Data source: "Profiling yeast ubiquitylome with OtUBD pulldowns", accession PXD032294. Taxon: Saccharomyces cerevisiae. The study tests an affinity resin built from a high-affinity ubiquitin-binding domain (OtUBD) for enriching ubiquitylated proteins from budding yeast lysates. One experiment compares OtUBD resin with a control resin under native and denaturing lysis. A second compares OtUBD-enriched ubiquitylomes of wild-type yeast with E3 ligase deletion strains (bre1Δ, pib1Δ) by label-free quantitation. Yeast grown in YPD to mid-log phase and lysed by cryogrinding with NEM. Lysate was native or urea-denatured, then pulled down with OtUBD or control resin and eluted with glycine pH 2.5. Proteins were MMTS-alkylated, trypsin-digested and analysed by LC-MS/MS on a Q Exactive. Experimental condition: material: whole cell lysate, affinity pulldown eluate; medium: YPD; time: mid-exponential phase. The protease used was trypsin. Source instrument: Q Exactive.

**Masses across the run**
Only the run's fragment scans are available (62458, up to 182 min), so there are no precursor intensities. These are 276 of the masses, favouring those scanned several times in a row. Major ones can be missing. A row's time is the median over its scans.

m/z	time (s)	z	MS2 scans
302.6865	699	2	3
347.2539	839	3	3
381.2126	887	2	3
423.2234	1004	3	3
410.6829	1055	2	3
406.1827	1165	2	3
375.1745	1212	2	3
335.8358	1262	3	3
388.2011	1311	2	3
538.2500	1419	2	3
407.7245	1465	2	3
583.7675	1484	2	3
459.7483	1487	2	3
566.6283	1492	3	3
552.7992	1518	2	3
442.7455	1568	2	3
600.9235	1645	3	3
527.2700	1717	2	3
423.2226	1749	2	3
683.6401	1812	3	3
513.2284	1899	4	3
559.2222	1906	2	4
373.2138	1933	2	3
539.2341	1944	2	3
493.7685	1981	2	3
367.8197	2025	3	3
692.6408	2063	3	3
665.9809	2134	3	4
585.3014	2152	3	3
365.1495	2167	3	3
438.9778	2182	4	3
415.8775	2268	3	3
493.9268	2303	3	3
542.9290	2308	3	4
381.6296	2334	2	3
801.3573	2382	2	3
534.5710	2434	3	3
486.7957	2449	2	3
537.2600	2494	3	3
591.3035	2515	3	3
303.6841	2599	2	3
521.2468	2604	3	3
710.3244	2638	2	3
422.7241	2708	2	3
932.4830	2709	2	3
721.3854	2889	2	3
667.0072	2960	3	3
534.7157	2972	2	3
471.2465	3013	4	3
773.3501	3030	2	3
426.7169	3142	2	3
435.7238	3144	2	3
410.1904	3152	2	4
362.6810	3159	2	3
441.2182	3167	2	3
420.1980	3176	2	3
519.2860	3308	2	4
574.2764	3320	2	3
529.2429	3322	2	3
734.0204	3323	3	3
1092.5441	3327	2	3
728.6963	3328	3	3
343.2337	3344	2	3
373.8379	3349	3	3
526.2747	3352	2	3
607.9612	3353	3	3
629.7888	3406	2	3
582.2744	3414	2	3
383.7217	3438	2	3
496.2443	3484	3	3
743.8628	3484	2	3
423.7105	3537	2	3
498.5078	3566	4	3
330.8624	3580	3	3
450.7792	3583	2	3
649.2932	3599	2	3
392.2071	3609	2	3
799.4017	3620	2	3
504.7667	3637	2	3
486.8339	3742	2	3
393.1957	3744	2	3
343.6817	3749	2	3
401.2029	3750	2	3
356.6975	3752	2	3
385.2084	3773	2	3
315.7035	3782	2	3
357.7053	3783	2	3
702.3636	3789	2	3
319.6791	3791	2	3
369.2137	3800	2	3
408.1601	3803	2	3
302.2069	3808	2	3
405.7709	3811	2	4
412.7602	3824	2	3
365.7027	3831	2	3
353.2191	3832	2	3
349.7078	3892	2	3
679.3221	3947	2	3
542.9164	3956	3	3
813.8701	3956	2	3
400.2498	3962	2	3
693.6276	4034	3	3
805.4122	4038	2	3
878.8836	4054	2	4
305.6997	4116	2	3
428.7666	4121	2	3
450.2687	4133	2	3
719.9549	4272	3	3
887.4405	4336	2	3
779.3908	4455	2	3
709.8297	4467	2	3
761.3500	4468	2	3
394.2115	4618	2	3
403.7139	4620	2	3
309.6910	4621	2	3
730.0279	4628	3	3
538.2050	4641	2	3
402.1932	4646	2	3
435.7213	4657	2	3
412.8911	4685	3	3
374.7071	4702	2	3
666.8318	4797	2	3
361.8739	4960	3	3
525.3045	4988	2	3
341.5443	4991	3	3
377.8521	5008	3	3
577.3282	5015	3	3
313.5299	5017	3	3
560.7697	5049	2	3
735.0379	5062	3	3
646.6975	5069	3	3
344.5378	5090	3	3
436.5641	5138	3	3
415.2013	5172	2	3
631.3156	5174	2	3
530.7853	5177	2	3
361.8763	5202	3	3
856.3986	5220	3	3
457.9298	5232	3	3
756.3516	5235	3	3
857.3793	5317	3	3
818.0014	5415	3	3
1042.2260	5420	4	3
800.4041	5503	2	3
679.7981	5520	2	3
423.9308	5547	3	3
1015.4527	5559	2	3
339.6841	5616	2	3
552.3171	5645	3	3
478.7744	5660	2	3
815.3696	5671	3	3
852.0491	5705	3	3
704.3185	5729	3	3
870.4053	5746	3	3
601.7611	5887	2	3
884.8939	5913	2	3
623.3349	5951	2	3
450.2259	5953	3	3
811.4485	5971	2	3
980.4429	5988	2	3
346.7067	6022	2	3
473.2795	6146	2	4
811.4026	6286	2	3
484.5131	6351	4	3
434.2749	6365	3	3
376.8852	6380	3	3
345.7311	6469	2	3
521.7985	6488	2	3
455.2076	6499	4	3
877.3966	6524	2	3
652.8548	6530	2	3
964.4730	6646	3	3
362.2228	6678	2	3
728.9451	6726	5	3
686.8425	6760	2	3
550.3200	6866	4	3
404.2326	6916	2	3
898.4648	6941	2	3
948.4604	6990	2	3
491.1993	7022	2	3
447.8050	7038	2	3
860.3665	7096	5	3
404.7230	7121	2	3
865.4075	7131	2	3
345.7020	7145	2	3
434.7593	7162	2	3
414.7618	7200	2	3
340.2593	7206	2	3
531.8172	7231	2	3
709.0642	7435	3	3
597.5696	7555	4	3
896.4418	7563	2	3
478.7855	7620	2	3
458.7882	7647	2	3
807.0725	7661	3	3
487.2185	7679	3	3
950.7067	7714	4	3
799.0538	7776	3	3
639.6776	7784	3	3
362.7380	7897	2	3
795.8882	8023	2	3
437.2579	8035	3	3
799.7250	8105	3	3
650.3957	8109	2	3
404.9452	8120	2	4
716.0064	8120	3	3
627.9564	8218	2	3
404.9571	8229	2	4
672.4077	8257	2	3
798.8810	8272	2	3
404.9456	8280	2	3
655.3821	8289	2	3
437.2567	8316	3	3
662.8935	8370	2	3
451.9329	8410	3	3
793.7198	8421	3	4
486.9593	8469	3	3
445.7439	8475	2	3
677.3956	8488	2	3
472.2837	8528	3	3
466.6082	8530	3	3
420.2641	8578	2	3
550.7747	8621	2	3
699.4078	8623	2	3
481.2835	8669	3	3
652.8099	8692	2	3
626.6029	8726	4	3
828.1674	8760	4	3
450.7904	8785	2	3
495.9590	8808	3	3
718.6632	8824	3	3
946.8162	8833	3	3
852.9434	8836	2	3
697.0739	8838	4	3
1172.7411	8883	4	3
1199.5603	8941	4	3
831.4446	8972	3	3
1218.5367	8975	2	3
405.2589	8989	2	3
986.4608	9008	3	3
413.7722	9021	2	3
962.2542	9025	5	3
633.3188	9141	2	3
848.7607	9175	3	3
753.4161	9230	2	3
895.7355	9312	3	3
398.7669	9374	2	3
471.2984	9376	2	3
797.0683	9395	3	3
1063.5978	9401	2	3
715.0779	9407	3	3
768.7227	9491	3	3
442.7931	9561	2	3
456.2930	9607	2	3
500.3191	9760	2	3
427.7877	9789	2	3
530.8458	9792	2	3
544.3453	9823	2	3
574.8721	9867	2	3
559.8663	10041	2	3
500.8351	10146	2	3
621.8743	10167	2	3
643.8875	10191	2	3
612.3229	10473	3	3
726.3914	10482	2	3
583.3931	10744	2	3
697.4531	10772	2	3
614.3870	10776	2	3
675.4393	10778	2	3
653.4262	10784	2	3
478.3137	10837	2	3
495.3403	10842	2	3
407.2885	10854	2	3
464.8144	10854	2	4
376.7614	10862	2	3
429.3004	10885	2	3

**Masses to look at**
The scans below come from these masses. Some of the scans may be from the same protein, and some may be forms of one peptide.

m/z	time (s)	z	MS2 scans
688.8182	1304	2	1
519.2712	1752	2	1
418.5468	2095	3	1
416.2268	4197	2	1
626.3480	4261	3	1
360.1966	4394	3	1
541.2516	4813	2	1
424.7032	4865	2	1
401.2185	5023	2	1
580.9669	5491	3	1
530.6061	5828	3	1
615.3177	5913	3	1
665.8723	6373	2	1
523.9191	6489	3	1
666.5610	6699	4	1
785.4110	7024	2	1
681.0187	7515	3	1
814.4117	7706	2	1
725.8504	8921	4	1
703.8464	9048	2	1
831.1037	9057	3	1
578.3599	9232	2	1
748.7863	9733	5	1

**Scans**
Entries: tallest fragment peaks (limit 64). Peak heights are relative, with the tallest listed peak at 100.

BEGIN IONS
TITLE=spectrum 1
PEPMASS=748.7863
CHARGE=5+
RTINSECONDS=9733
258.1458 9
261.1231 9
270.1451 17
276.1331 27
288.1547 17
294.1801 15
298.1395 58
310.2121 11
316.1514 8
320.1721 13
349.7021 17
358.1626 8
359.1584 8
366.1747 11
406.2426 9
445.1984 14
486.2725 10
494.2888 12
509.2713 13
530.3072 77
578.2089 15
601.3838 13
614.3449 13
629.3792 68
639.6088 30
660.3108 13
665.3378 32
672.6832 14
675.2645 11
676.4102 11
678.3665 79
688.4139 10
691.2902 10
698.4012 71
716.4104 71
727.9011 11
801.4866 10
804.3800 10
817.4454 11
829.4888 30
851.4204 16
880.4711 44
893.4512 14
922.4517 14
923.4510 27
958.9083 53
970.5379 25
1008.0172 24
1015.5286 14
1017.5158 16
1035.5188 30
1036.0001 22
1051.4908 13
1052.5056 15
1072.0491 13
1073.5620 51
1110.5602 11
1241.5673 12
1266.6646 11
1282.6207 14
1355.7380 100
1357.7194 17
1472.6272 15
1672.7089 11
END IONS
Plausible peptides: {"[Acetyl]-SSVGDFEEIILHDLKPYYHVPGAIHSEGITFVK": "90%"}
Source protein: Uncharacterized protein YBR053C (YBR053C, P38235)
Assigned peaks: 288.1547 [a3] | 298.1395 [b3-H2O] | 316.1514 [b3] | 366.1747 [internal-LHD] | 494.2888 [y4] | 509.2713 [y9++] | 660.3108 [internal-PYYHV] | 678.3665 [y13++] | 727.9011 [y14++] | 880.4711 [y8] | 1008.0172 [y18++] | 1072.0491 [y19++] | 1355.7380 [y13]

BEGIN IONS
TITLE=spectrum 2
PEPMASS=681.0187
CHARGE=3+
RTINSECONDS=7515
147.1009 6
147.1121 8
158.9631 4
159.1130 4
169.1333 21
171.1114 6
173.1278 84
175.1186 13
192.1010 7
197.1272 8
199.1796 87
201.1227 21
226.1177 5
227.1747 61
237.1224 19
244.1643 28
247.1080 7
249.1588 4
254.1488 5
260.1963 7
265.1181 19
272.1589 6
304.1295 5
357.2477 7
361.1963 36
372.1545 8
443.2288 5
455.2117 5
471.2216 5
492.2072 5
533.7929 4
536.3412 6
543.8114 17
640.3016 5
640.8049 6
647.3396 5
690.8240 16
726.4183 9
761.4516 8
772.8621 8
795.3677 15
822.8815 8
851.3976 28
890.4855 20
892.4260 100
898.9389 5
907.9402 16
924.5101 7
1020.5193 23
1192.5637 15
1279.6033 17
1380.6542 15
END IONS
Plausible peptides: {"LLIGTYTSGDKPGTFEWR": "99%"}
Source protein: Midasin (MDN1, Q12019)
Assigned peaks: 171.1114 [internal-IG] | 175.1186 [y1] | 199.1796 [a2] | 227.1747 [b2] | 237.1224 [internal-TY-CO] | 247.1080 [internal-TY-H2O] | 254.1488 [internal-IGT-H2O] | 265.1181 [internal-TY] | 272.1589 [internal-IGT] | 361.1963 [y2] | 640.3016 [y11++] | 640.8049 [y11++ M+1] | 690.8240 [y12++] | 795.3677 [y6] | 822.8815 [y14++] | 851.3976 [y15++] | 892.4260 [y7] | 898.9389 [y16-H2O++] | 907.9402 [y16++] | 1020.5193 [y8] | 1192.5637 [y10] | 1279.6033 [y11] | 1380.6542 [y12]

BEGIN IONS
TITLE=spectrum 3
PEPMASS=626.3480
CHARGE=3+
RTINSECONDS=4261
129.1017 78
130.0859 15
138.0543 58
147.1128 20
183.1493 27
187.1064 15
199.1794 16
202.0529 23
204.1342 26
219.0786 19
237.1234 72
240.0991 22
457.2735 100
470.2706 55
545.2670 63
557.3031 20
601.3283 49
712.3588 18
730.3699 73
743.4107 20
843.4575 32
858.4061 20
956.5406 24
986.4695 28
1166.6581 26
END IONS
Plausible peptides: {"AM[Oxidation]QVHKPILLEGSPGVGK": "99%"}
Source protein: Midasin (MDN1, Q12019)
Assigned peaks: 129.1017 [y1-H2O] | 130.0859 [y1-NH3] | 147.1128 [y1] | 187.1064 [y2-NH3] | 204.1342 [y2] | 219.0786 [b2] | 457.2735 [y5] | 601.3283 [y7] | 712.3588 [y8-H2O] | 730.3699 [y8] | 843.4575 [y9] | 956.5406 [y10] | 1166.6581 [y12]
Apparently also in the isolation window: TYQDWSPPTR [z=2] - 470.2706 [y4] | 557.3031 [y5] | 858.4061 [y7] | 986.4695 [y8]

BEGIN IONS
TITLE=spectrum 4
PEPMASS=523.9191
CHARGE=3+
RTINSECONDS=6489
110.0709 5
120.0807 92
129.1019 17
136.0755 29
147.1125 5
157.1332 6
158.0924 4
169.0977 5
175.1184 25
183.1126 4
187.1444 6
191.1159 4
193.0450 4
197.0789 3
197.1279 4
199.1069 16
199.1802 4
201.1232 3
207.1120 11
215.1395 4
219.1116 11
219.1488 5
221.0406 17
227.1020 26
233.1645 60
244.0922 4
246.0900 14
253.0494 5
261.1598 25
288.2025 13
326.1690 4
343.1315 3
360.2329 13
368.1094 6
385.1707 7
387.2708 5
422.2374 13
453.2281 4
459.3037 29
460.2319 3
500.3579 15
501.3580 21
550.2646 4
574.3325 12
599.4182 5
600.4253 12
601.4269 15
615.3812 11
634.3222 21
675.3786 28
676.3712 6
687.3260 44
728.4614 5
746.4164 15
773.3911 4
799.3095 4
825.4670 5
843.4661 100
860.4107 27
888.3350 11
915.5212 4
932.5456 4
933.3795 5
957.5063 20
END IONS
Plausible peptides: {"IFAC[Methylthio]MNPATDVGKR picked at isotope +1": "99%"}
Source protein: Midasin (MDN1, Q12019)
Assigned peaks: 120.0807 [immonium F] | 158.0924 [y1-NH3] | 169.0977 [internal-PA] | 175.1184 [y1] | 191.1159 [internal-FA-CO] | 193.0450 [internal-AC[Methylthio]-CO] | 219.1116 [internal-FA] | 221.0406 [internal-AC[Methylthio]] | 233.1645 [a2] | 246.0900 [internal-MN] | 261.1598 [b2] | 360.2329 [y3] | 368.1094 [internal-FAC[Methylthio]] | 385.1707 [internal-PATD] | 422.2374 [y8++] | 459.3037 [y4] | 574.3325 [y5] | 675.3786 [y6] | 746.4164 [y7] | 825.4670 [y8-H2O] | 843.4661 [y8] | 957.5063 [y9]

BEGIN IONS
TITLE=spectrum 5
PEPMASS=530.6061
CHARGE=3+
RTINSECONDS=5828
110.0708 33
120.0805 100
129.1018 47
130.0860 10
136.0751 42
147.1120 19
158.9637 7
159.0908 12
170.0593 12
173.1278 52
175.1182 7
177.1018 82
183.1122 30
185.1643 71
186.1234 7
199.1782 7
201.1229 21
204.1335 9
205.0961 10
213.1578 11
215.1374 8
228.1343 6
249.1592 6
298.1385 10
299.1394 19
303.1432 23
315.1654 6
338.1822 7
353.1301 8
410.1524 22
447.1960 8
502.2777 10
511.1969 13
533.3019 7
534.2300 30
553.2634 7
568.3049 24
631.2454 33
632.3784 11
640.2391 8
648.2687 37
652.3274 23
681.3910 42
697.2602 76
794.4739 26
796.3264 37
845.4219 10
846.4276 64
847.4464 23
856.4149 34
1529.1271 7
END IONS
Plausible peptides: {"NKEPVLLVGETGC[Methylthio]GK": "99%"}
Source protein: Midasin (MDN1, Q12019)
Assigned peaks: 129.1018 [y1-H2O] | 130.0860 [y1-NH3] | 147.1120 [y1] | 186.1234 [y2-H2O] | 204.1335 [y2] | 353.1301 [y3] | 410.1524 [y4] | 511.1969 [y5] | 568.3049 [b5] | 640.2391 [y6] | 681.3910 [b6] | 697.2602 [y7] | 794.4739 [b7] | 796.3264 [y8]

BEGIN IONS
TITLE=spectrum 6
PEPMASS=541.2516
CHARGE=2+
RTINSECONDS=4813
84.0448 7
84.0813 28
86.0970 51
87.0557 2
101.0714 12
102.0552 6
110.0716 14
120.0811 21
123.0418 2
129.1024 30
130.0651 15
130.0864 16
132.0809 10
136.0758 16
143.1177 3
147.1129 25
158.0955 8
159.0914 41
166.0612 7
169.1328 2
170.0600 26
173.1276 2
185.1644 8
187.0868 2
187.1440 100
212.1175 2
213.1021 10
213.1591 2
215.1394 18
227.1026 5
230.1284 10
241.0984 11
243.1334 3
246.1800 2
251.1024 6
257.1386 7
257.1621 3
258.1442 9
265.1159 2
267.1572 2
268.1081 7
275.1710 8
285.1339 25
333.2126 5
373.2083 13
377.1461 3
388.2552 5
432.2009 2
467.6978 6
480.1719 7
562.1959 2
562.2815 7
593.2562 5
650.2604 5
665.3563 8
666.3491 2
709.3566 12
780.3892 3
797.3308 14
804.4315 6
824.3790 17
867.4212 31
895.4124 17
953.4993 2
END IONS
Plausible peptides: {"WADFNDSVK": "99%"}
Source protein: Midasin (MDN1, Q12019)
Assigned peaks: 84.0813 [immonium K-NH3] | 87.0557 [immonium N] | 120.0811 [immonium F] | 129.1024 [y1-H2O] | 130.0864 [y1-NH3] | 147.1129 [y1] | 159.0914 [immonium W] | 230.1284 [a2] | 246.1800 [y2] | 333.2126 [y3] | 377.1461 [internal-DFN] | 562.2815 [y5] | 709.3566 [y6] | 824.3790 [y7] | 895.4124 [y8]
Apparently also in the isolation window: FHFC[Methylthio]QPEK [z=2] - 285.1339 [b2] | 373.2083 [y3] | 432.2009 [b3] | 650.2604 [y5] | 797.3308 [y6]

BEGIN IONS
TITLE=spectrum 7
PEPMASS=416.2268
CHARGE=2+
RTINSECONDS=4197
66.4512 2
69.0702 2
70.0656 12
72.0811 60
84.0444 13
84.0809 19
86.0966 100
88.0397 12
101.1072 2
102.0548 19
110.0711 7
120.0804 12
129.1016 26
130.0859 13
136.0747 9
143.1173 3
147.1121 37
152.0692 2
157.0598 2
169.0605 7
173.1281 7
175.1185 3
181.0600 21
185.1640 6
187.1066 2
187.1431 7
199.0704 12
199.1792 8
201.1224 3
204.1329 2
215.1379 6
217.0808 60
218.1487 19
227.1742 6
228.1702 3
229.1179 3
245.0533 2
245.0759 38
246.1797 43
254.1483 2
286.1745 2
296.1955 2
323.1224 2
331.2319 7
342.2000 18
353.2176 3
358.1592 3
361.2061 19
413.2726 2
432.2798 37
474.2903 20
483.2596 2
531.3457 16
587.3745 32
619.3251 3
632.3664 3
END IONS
Plausible peptides: {"DELIDVK": "99%"}
Source protein: Uncharacterized protein YBR053C (YBR053C, P38235)
Assigned peaks: 72.0811 [immonium V] | 84.0444 [immonium E-H2O] | 84.0809 [immonium K-NH3] | 86.0966 [immonium L/I] | 88.0397 [a1] | 101.1072 [immonium K] | 102.0548 [immonium E] | 129.1016 [y1-H2O] | 130.0859 [y1-NH3] | 147.1121 [y1] | 199.1792 [internal-LI-CO] | 201.1224 [internal-ID-CO] | 217.0808 [a2] | 227.1742 [internal-LI] | 228.1702 [y2-H2O] | 229.1179 [internal-ID] | 245.0759 [b2] | 246.1797 [y2] | 342.2000 [internal-LID] | 358.1592 [b3] | 361.2061 [y3] | 474.2903 [y4] | 587.3745 [y5]

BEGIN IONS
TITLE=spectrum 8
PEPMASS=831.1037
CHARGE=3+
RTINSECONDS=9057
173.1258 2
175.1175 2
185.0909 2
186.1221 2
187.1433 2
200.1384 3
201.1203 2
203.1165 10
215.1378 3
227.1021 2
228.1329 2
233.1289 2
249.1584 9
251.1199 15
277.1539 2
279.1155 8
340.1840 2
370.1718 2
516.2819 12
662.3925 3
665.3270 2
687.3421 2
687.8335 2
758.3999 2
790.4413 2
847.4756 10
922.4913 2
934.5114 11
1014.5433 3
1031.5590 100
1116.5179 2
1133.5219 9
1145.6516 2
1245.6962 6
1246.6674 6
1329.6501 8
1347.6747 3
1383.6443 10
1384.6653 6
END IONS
Plausible peptides: {"FMESGNKPELITIPSGQFNLLR": "90%"}
Source protein: Vacuolar import and degradation protein 27 (VID27, P40157)
Assigned peaks: 175.1175 [y1] | 185.0909 [internal-PS] | 187.1433 [internal-IT-CO] | 200.1384 [internal-NL-CO] | 215.1378 [internal-IT] | 227.1021 [internal-PE] | 228.1329 [internal-NL] | 251.1199 [a2] | 279.1155 [b2] | 340.1840 [internal-PEL] | 370.1718 [internal-PSGQ] | 516.2819 [y9++] | 662.3925 [y5] | 665.3270 [b12-H2O++] | 790.4413 [y6] | 847.4756 [y7] | 934.5114 [y8] | 1014.5433 [y9-NH3] | 1031.5590 [y9] | 1116.5179 [b10-NH3] | 1133.5219 [b10] | 1245.6962 [y11] | 1329.6501 [b12-H2O] | 1347.6747 [b12]

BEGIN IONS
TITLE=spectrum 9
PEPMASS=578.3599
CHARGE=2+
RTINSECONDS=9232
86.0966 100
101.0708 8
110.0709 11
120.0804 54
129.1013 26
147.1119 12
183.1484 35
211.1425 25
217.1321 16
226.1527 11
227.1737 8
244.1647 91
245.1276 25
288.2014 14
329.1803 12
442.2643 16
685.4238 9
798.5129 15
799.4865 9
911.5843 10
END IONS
Plausible peptides: {"FPILTNLIPK": "99%"}
Source protein: Midasin (MDN1, Q12019)
Assigned peaks: 86.0966 [immonium L/I] | 120.0804 [immonium F] | 129.1013 [y1-H2O] | 147.1119 [y1] | 183.1484 [internal-PI-CO] | 211.1425 [internal-PI] | 217.1321 [a2] | 226.1527 [y2-H2O] | 227.1737 [internal-IL] | 244.1647 [y2] | 245.1276 [b2] | 329.1803 [internal-LTN] | 442.2643 [internal-ILTN] | 685.4238 [y6] | 798.5129 [y7] | 911.5843 [y8]

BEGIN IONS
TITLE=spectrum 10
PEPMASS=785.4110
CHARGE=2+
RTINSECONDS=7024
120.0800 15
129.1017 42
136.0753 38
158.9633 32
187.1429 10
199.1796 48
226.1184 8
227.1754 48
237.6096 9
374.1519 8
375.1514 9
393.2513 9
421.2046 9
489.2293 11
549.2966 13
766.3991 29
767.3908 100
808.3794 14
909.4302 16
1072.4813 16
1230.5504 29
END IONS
Relative to scan 2, the neutral mass is about 471.23 Da lighter. The peaks in common include that scan's b2. Shifted by that mass: that scan's y7 to 421.2046 (y4 here), y8 to 549.2966 (y5 here), y11 to 808.3794 (y8 here), y12 to 909.4302 (y9 here).
Plausible peptides: {"LLIGTYTSGDKPGTF": "99%"}
Source protein: Midasin (MDN1, Q12019)
Assigned peaks: 120.0800 [immonium F] | 136.0753 [immonium Y] | 199.1796 [a2] | 227.1754 [b2] | 421.2046 [y4] | 549.2966 [y5] | 808.3794 [y8] | 909.4302 [y9] | 1072.4813 [y10] | 1230.5504 [y12]

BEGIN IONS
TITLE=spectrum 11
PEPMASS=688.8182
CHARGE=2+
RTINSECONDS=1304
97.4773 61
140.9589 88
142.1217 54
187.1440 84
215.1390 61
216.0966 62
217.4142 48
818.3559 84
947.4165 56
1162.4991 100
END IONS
Plausible peptides: {"ITNTENENENAK": "90%"}
Source protein: Midasin (MDN1, Q12019)
Assigned peaks: 187.1440 [a2] | 215.1390 [b2] | 216.0966 [internal-TN] | 818.3559 [y7] | 947.4165 [y8] | 1162.4991 [y10]

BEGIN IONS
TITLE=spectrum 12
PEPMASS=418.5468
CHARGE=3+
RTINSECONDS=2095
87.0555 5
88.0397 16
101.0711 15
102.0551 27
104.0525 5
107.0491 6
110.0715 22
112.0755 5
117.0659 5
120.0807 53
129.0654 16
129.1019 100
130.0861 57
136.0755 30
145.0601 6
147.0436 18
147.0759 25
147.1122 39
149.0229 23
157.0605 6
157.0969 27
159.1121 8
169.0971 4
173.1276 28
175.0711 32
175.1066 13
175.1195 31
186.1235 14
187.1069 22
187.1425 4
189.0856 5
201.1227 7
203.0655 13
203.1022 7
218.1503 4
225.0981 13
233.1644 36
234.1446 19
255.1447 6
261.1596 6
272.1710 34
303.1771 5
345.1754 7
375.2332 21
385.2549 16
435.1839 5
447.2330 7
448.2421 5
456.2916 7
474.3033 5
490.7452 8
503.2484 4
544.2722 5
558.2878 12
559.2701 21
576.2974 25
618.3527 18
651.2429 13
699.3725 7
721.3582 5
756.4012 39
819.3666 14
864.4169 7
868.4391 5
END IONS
Plausible peptides: {"SSVSHGNEAIPR": "99%"}
Source protein: Vacuolar amino acid transporter 4 (AVT4, P50944)
Assigned peaks: 87.0555 [immonium N] | 102.0551 [immonium E] | 110.0715 [immonium H] | 147.0759 [a2] | 157.0605 [b2-H2O] | 175.0711 [b2] | 175.1195 [y1] | 255.1447 [y2-NH3] | 272.1710 [y2] | 385.2549 [y3] | 435.1839 [b9++] | 447.2330 [y8++] | 456.2916 [y4] | 490.7452 [y9++] | 699.3725 [y6] | 756.4012 [y7]

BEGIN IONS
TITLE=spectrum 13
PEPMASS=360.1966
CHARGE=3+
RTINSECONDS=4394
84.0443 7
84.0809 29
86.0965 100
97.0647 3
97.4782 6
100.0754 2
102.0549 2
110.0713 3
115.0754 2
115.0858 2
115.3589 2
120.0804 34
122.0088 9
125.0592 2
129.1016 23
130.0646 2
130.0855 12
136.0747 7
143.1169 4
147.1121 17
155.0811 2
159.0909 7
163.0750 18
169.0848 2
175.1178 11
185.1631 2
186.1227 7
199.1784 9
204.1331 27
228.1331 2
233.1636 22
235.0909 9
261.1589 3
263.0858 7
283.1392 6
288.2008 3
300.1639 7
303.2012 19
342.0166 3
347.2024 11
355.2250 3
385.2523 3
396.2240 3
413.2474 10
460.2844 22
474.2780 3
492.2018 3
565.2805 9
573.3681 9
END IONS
Plausible peptides: {"KGNLTC[Methylthio]IVGK": "99%"}
Source protein: Metal resistance protein YCF1 (YCF1, P39109)
Assigned peaks: 84.0809 [immonium K-NH3] | 86.0965 [immonium L/I] | 129.1016 [y1-H2O] | 130.0855 [y1-NH3] | 147.1121 [y1] | 186.1227 [b2] | 204.1331 [y2] | 228.1331 [internal-NL] | 235.0909 [internal-C[Methylthio]I-CO] | 263.0858 [internal-C[Methylthio]I] | 283.1392 [b3-NH3] | 300.1639 [b3] | 303.2012 [y3] | 385.2523 [a4] | 396.2240 [b4-NH3] | 413.2474 [b4] | 565.2805 [y5]

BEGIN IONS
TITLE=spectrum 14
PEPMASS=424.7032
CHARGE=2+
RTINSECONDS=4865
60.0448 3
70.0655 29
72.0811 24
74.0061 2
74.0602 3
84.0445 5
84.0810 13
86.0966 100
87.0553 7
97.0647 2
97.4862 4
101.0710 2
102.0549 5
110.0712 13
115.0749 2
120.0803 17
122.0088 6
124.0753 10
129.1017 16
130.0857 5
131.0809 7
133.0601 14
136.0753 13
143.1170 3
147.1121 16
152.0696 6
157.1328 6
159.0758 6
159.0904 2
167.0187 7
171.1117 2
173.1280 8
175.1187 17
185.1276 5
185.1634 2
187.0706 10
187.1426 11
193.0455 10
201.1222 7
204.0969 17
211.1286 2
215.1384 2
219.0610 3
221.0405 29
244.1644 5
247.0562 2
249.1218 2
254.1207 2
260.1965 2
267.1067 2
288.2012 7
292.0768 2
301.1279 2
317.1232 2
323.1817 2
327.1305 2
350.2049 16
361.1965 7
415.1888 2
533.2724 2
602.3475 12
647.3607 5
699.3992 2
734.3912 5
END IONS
Plausible peptides: {"C[Methylthio]PGGDLLK": "50%", "anything else": "50%"}
Source protein: Uncharacterized protein YBR053C (YBR053C, P38235), if the peptide is right
Assigned peaks: 70.0655 [immonium P] | 84.0810 [immonium K-NH3] | 86.0966 [immonium L/I] | 122.0088 [a1] | 129.1017 [y1-H2O] | 130.0857 [y1-NH3] | 147.1121 [y1] | 219.0610 [a2] | 247.0562 [b2] | 260.1965 [y2] | 327.1305 [internal-PGGD] | 350.2049 [y7++] | 602.3475 [y6] | 699.3992 [y7]

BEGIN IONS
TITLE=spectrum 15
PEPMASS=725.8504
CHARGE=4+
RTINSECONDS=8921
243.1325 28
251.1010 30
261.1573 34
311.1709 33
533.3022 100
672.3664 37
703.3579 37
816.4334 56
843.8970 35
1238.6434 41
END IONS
Plausible peptides: {"SRDSLLGHFEGDSGIDYSFLELNEAK picked at isotope +1": "60%", "anything else": "40%"}
Source protein: Midasin (MDN1, Q12019), if the peptide is right
Assigned peaks: 672.3664 [b6] | 703.3579 [y6] | 816.4334 [y7] | 843.8970 [b16++]

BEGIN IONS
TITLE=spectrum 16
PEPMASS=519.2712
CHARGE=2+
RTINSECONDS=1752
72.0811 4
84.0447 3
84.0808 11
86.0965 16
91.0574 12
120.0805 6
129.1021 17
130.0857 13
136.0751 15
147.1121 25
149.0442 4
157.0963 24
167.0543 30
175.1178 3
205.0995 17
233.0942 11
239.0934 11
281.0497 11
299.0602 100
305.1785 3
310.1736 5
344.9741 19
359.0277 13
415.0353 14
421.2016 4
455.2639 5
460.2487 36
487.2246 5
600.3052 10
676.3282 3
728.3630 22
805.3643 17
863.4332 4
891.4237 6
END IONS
Plausible peptides: {"NRSEIQYK": "98%"}
Source protein: Midasin (MDN1, Q12019)
Assigned peaks: 84.0447 [immonium E-H2O] | 84.0808 [immonium K-NH3] | 86.0965 [immonium L/I] | 129.1021 [y1-H2O] | 130.0857 [y1-NH3] | 136.0751 [immonium Y] | 147.1121 [y1] | 310.1736 [y2] | 421.2016 [y3-NH3] | 487.2246 [b4] | 600.3052 [b5] | 728.3630 [b6] | 863.4332 [a7] | 891.4237 [b7]

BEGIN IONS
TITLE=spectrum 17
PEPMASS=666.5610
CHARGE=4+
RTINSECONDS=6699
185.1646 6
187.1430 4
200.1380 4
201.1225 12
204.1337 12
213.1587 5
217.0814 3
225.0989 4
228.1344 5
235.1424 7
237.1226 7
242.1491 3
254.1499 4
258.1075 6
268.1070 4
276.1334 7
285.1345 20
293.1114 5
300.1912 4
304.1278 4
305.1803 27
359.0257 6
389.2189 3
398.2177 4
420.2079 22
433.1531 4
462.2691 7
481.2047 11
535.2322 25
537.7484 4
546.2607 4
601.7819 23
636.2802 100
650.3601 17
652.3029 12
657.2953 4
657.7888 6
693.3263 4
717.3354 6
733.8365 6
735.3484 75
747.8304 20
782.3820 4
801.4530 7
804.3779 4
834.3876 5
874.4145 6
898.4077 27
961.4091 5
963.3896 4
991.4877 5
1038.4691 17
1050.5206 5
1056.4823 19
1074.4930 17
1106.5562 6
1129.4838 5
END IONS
Plausible peptides: {"INNHEHTDLQEYLGTYVTDDTGK": "99%"}
Source protein: Midasin (MDN1, Q12019)
Assigned peaks: 200.1380 [a2] | 201.1225 [internal-VT] | 204.1337 [y2] | 217.0814 [internal-TD] | 228.1344 [b2] | 242.1491 [internal-LQ] | 258.1075 [internal-QE] | 293.1114 [internal-EY] | 305.1803 [y3] | 420.2079 [y4] | 433.1531 [internal-TDDT] | 481.2047 [b8++] | 535.2322 [y5] | 537.7484 [b9++] | 601.7819 [b10++] | 636.2802 [y6] | 657.2953 [b11-H2O++] | 657.7888 [b11-NH3++] | 717.3354 [y7-H2O] | 735.3484 [y7] | 747.8304 [b12++] | 804.3779 [b13++] | 898.4077 [y8] | 961.4091 [b8] | 1038.4691 [y10-H2O] | 1056.4823 [y10] | 1074.4930 [b9]

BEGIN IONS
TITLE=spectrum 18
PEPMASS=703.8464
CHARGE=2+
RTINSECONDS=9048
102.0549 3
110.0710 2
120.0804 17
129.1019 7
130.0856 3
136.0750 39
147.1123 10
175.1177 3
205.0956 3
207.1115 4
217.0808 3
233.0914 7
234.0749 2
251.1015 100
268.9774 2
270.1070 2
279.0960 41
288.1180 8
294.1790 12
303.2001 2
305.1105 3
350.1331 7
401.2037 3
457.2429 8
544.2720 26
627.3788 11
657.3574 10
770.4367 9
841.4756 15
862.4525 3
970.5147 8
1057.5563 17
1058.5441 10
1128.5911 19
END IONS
Plausible peptides: {"YDAEFYEKTIK": "45%", "anything else": "55%"}
Source protein: Metal resistance protein YCF1 (YCF1, P39109), if the peptide is right
Assigned peaks: 102.0549 [immonium E] | 120.0804 [immonium F] | 129.1019 [y1-H2O] | 130.0856 [y1-NH3] | 136.0750 [immonium Y] | 147.1123 [y1] | 251.1015 [a2] | 279.0960 [b2] | 350.1331 [b3] | 1057.5563 [y8] | 1128.5911 [y9]

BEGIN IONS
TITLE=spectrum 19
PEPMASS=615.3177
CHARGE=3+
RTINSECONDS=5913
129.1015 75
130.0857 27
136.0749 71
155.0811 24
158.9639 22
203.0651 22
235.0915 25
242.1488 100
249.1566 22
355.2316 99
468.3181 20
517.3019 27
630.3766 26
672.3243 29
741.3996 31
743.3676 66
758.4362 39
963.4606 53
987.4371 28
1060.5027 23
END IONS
Plausible peptides: {"SDNKNIAEDVQLEIQK": "90%"}
Source protein: Midasin (MDN1, Q12019)
Assigned peaks: 129.1015 [y1-H2O] | 130.0857 [y1-NH3] | 203.0651 [b2] | 517.3019 [y4] | 630.3766 [y5] | 672.3243 [b6] | 741.3996 [y6-NH3] | 743.3676 [b7] | 758.4362 [y6] | 987.4371 [b9]

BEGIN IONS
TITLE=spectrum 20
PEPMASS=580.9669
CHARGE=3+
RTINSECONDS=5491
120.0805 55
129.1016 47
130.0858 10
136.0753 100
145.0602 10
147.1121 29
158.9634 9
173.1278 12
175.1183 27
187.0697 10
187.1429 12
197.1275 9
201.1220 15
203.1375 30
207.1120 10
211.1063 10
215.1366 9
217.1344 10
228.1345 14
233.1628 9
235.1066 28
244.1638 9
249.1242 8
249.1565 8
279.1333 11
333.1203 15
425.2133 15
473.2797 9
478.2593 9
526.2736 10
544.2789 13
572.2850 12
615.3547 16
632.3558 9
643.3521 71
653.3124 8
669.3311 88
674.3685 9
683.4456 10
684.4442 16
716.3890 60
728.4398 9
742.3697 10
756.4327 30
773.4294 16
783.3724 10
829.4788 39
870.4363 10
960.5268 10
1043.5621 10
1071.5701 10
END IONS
Plausible peptides: {"RAQSTVLNSNPFYSR picked at isotope +1": "99%"}
Source protein: Vacuolar amino acid transporter 4 (AVT4, P50944)
Assigned peaks: 120.0805 [immonium F] | 136.0753 [immonium Y] | 173.1278 [internal-TV-CO] | 175.1183 [y1] | 201.1220 [internal-TV] | 228.1345 [internal-LN] | 425.2133 [y3] | 526.2736 [b5-H2O] | 544.2789 [b5] | 572.2850 [y4] | 615.3547 [a6] | 643.3521 [b6] | 669.3311 [y5] | 728.4398 [a7] | 756.4327 [b7] | 783.3724 [y6] | 870.4363 [prec++] | 1043.5621 [a10] | 1071.5701 [b10]

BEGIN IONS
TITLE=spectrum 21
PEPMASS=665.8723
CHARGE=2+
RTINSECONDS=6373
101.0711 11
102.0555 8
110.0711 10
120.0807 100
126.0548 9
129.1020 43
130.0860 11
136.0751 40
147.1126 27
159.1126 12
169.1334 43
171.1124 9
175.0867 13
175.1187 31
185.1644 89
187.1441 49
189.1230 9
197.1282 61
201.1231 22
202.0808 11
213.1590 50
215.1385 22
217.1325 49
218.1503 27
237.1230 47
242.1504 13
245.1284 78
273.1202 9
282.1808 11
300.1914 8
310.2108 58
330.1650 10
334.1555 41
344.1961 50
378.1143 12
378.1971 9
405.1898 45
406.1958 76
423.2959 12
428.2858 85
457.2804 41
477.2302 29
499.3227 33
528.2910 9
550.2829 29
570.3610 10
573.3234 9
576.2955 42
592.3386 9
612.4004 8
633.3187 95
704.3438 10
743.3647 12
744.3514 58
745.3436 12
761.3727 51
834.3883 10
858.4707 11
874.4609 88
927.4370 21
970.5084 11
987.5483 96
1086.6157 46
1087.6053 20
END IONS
Plausible peptides: {"FPVLIQGPTSSGK": "99%"}
Source protein: Midasin (MDN1, Q12019)
Assigned peaks: 101.0711 [immonium Q] | 120.0807 [immonium F] | 129.1020 [y1-H2O] | 130.0860 [y1-NH3] | 147.1126 [y1] | 169.1334 [internal-PV-CO] | 185.1644 [internal-VL-CO] | 197.1282 [internal-PV] | 213.1590 [internal-VL] | 217.1325 [a2] | 242.1504 [internal-IQ] | 245.1284 [b2] | 310.2108 [internal-PVL] | 344.1961 [b3] | 378.1971 [y4] | 423.2959 [internal-PVLI] | 457.2804 [b4] | 570.3610 [b5] | 576.2955 [y6] | 592.3386 [y12++] | 633.3187 [y7] | 743.3647 [y8-H2O] | 744.3514 [y8-NH3] | 761.3727 [y8] | 874.4609 [y9] | 970.5084 [y10-NH3] | 987.5483 [y10] | 1086.6157 [y11]

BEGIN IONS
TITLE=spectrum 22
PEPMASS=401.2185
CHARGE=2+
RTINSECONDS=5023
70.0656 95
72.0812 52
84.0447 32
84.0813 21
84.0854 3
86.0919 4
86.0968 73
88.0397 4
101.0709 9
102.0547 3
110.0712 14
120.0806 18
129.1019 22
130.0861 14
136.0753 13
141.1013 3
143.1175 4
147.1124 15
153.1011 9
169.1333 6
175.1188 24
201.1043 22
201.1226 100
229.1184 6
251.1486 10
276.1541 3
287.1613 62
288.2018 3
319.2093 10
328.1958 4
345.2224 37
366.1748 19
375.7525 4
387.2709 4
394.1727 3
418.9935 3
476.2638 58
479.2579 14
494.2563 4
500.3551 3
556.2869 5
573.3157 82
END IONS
Plausible peptides: {"DLPMGIR": "99%"}
Source protein: Midasin (MDN1, Q12019)
Assigned peaks: 70.0656 [immonium P] | 86.0968 [immonium L/I] | 88.0397 [a1] | 175.1188 [y1] | 201.1226 [a2] | 229.1184 [b2] | 287.1613 [y5++] | 288.2018 [y2] | 328.1958 [y3-NH3] | 345.2224 [y3] | 476.2638 [y4] | 556.2869 [y5-NH3] | 573.3157 [y5]

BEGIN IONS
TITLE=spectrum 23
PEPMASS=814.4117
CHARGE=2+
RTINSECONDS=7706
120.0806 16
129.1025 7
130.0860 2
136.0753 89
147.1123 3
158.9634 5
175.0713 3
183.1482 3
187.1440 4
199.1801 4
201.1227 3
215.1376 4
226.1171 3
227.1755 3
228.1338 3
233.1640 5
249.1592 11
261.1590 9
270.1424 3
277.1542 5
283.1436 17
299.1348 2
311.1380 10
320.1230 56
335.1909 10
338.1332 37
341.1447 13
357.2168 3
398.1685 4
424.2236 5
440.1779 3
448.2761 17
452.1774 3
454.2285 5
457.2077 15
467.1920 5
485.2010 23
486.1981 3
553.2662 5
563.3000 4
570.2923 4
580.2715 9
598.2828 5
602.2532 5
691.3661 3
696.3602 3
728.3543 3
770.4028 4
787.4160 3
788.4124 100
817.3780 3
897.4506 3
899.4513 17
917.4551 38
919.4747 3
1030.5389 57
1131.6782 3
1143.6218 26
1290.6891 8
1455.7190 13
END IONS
Plausible peptides: {"SSYFIIEPQDLSTK": "99%"}
Source protein: Midasin (MDN1, Q12019)
Assigned peaks: 120.0806 [immonium F] | 129.1025 [y1-H2O] | 130.0860 [y1-NH3] | 136.0753 [immonium Y] | 147.1123 [y1] | 175.0713 [b2] | 199.1801 [internal-II-CO] | 201.1227 [internal-LS] | 226.1171 [internal-PQ] | 227.1755 [internal-II] | 233.1640 [internal-FI-CO] | 261.1590 [internal-FI] | 283.1436 [internal-YF-CO] | 311.1380 [internal-YF] | 320.1230 [b3-H2O] | 335.1909 [y3] | 338.1332 [b3] | 341.1447 [internal-PQD] | 398.1685 [internal-SYF] | 424.2236 [internal-YFI] | 448.2761 [y4] | 454.2285 [internal-PQDL] | 457.2077 [a4] | 467.1920 [b4-H2O] | 485.2010 [b4] | 563.3000 [y5] | 570.2923 [a5] | 580.2715 [b5-H2O] | 598.2828 [b5] | 691.3661 [y6] | 770.4028 [y7-H2O] | 788.4124 [y7] | 899.4513 [y8-H2O] | 917.4551 [y8] | 1030.5389 [y9] | 1143.6218 [y10] | 1290.6891 [y11]

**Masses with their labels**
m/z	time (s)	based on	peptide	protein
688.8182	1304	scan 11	ITNTENENENAK	MDN1
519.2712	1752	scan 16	NRSEIQYK	MDN1
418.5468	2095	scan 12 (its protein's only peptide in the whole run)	SSVSHGNEAIPR	AVT4 (rests on one peptide)
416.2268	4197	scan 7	DELIDVK	YBR053C
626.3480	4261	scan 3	AM[Oxidation]QVHKPILLEGSPGVGK	MDN1
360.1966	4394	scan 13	KGNLTC[Methylthio]IVGK	YCF1
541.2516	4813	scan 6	WADFNDSVK	MDN1
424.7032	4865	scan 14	C[Methylthio]PGGDLLK (uncertain)	YBR053C, if the peptide is right
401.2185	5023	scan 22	DLPMGIR	MDN1
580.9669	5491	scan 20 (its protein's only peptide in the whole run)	RAQSTVLNSNPFYSR picked at isotope +1	AVT4 (rests on one peptide)
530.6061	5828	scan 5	NKEPVLLVGETGC[Methylthio]GK	MDN1
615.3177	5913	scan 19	SDNKNIAEDVQLEIQK	MDN1
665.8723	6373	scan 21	FPVLIQGPTSSGK	MDN1
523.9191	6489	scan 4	IFAC[Methylthio]MNPATDVGKR picked at isotope +1	MDN1
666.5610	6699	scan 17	INNHEHTDLQEYLGTYVTDDTGK	MDN1
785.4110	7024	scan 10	LLIGTYTSGDKPGTF	MDN1
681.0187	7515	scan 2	LLIGTYTSGDKPGTFEWR	MDN1
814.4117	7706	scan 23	SSYFIIEPQDLSTK	MDN1
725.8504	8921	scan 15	SRDSLLGHFEGDSGIDYSFLELNEAK picked at isotope +1 (uncertain)	MDN1, if the peptide is right
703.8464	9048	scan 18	YDAEFYEKTIK (only a guess)	YCF1, if the peptide is right
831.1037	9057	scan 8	FMESGNKPELITIPSGQFNLLR	VID27
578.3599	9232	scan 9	FPILTNLIPK	MDN1
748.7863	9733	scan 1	[Acetyl]-SSVGDFEEIILHDLKPYYHVPGAIHSEGITFVK	YBR053C

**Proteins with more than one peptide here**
- Scans 1 and 7: 2 peptides of Uncharacterized protein YBR053C (YBR053C, P38235). These scans cover residues 2-34 and 234-240 of its 358 residues. Scan 14 may belong here too.
- Scans 2, 3, 4, 5, 6, 9, 10, 11, 16, 17, 19, 21, 22 and 23: 14 peptides of Midasin (MDN1, Q12019). These scans cover residues 250-263, 351-368, 474-483, 757-768, 786-794, 873-893, 1077-1089, 1107-1129, 1360-1374, 1412-1419, 1448-1463 and 1736-1753 of its 4910 residues. Scan 15 may belong here too.
- Scans 12 and 20: 2 peptides of Vacuolar amino acid transporter 4 (AVT4, P50944). These scans cover residues 31-45 and 100-111 of its 713 residues.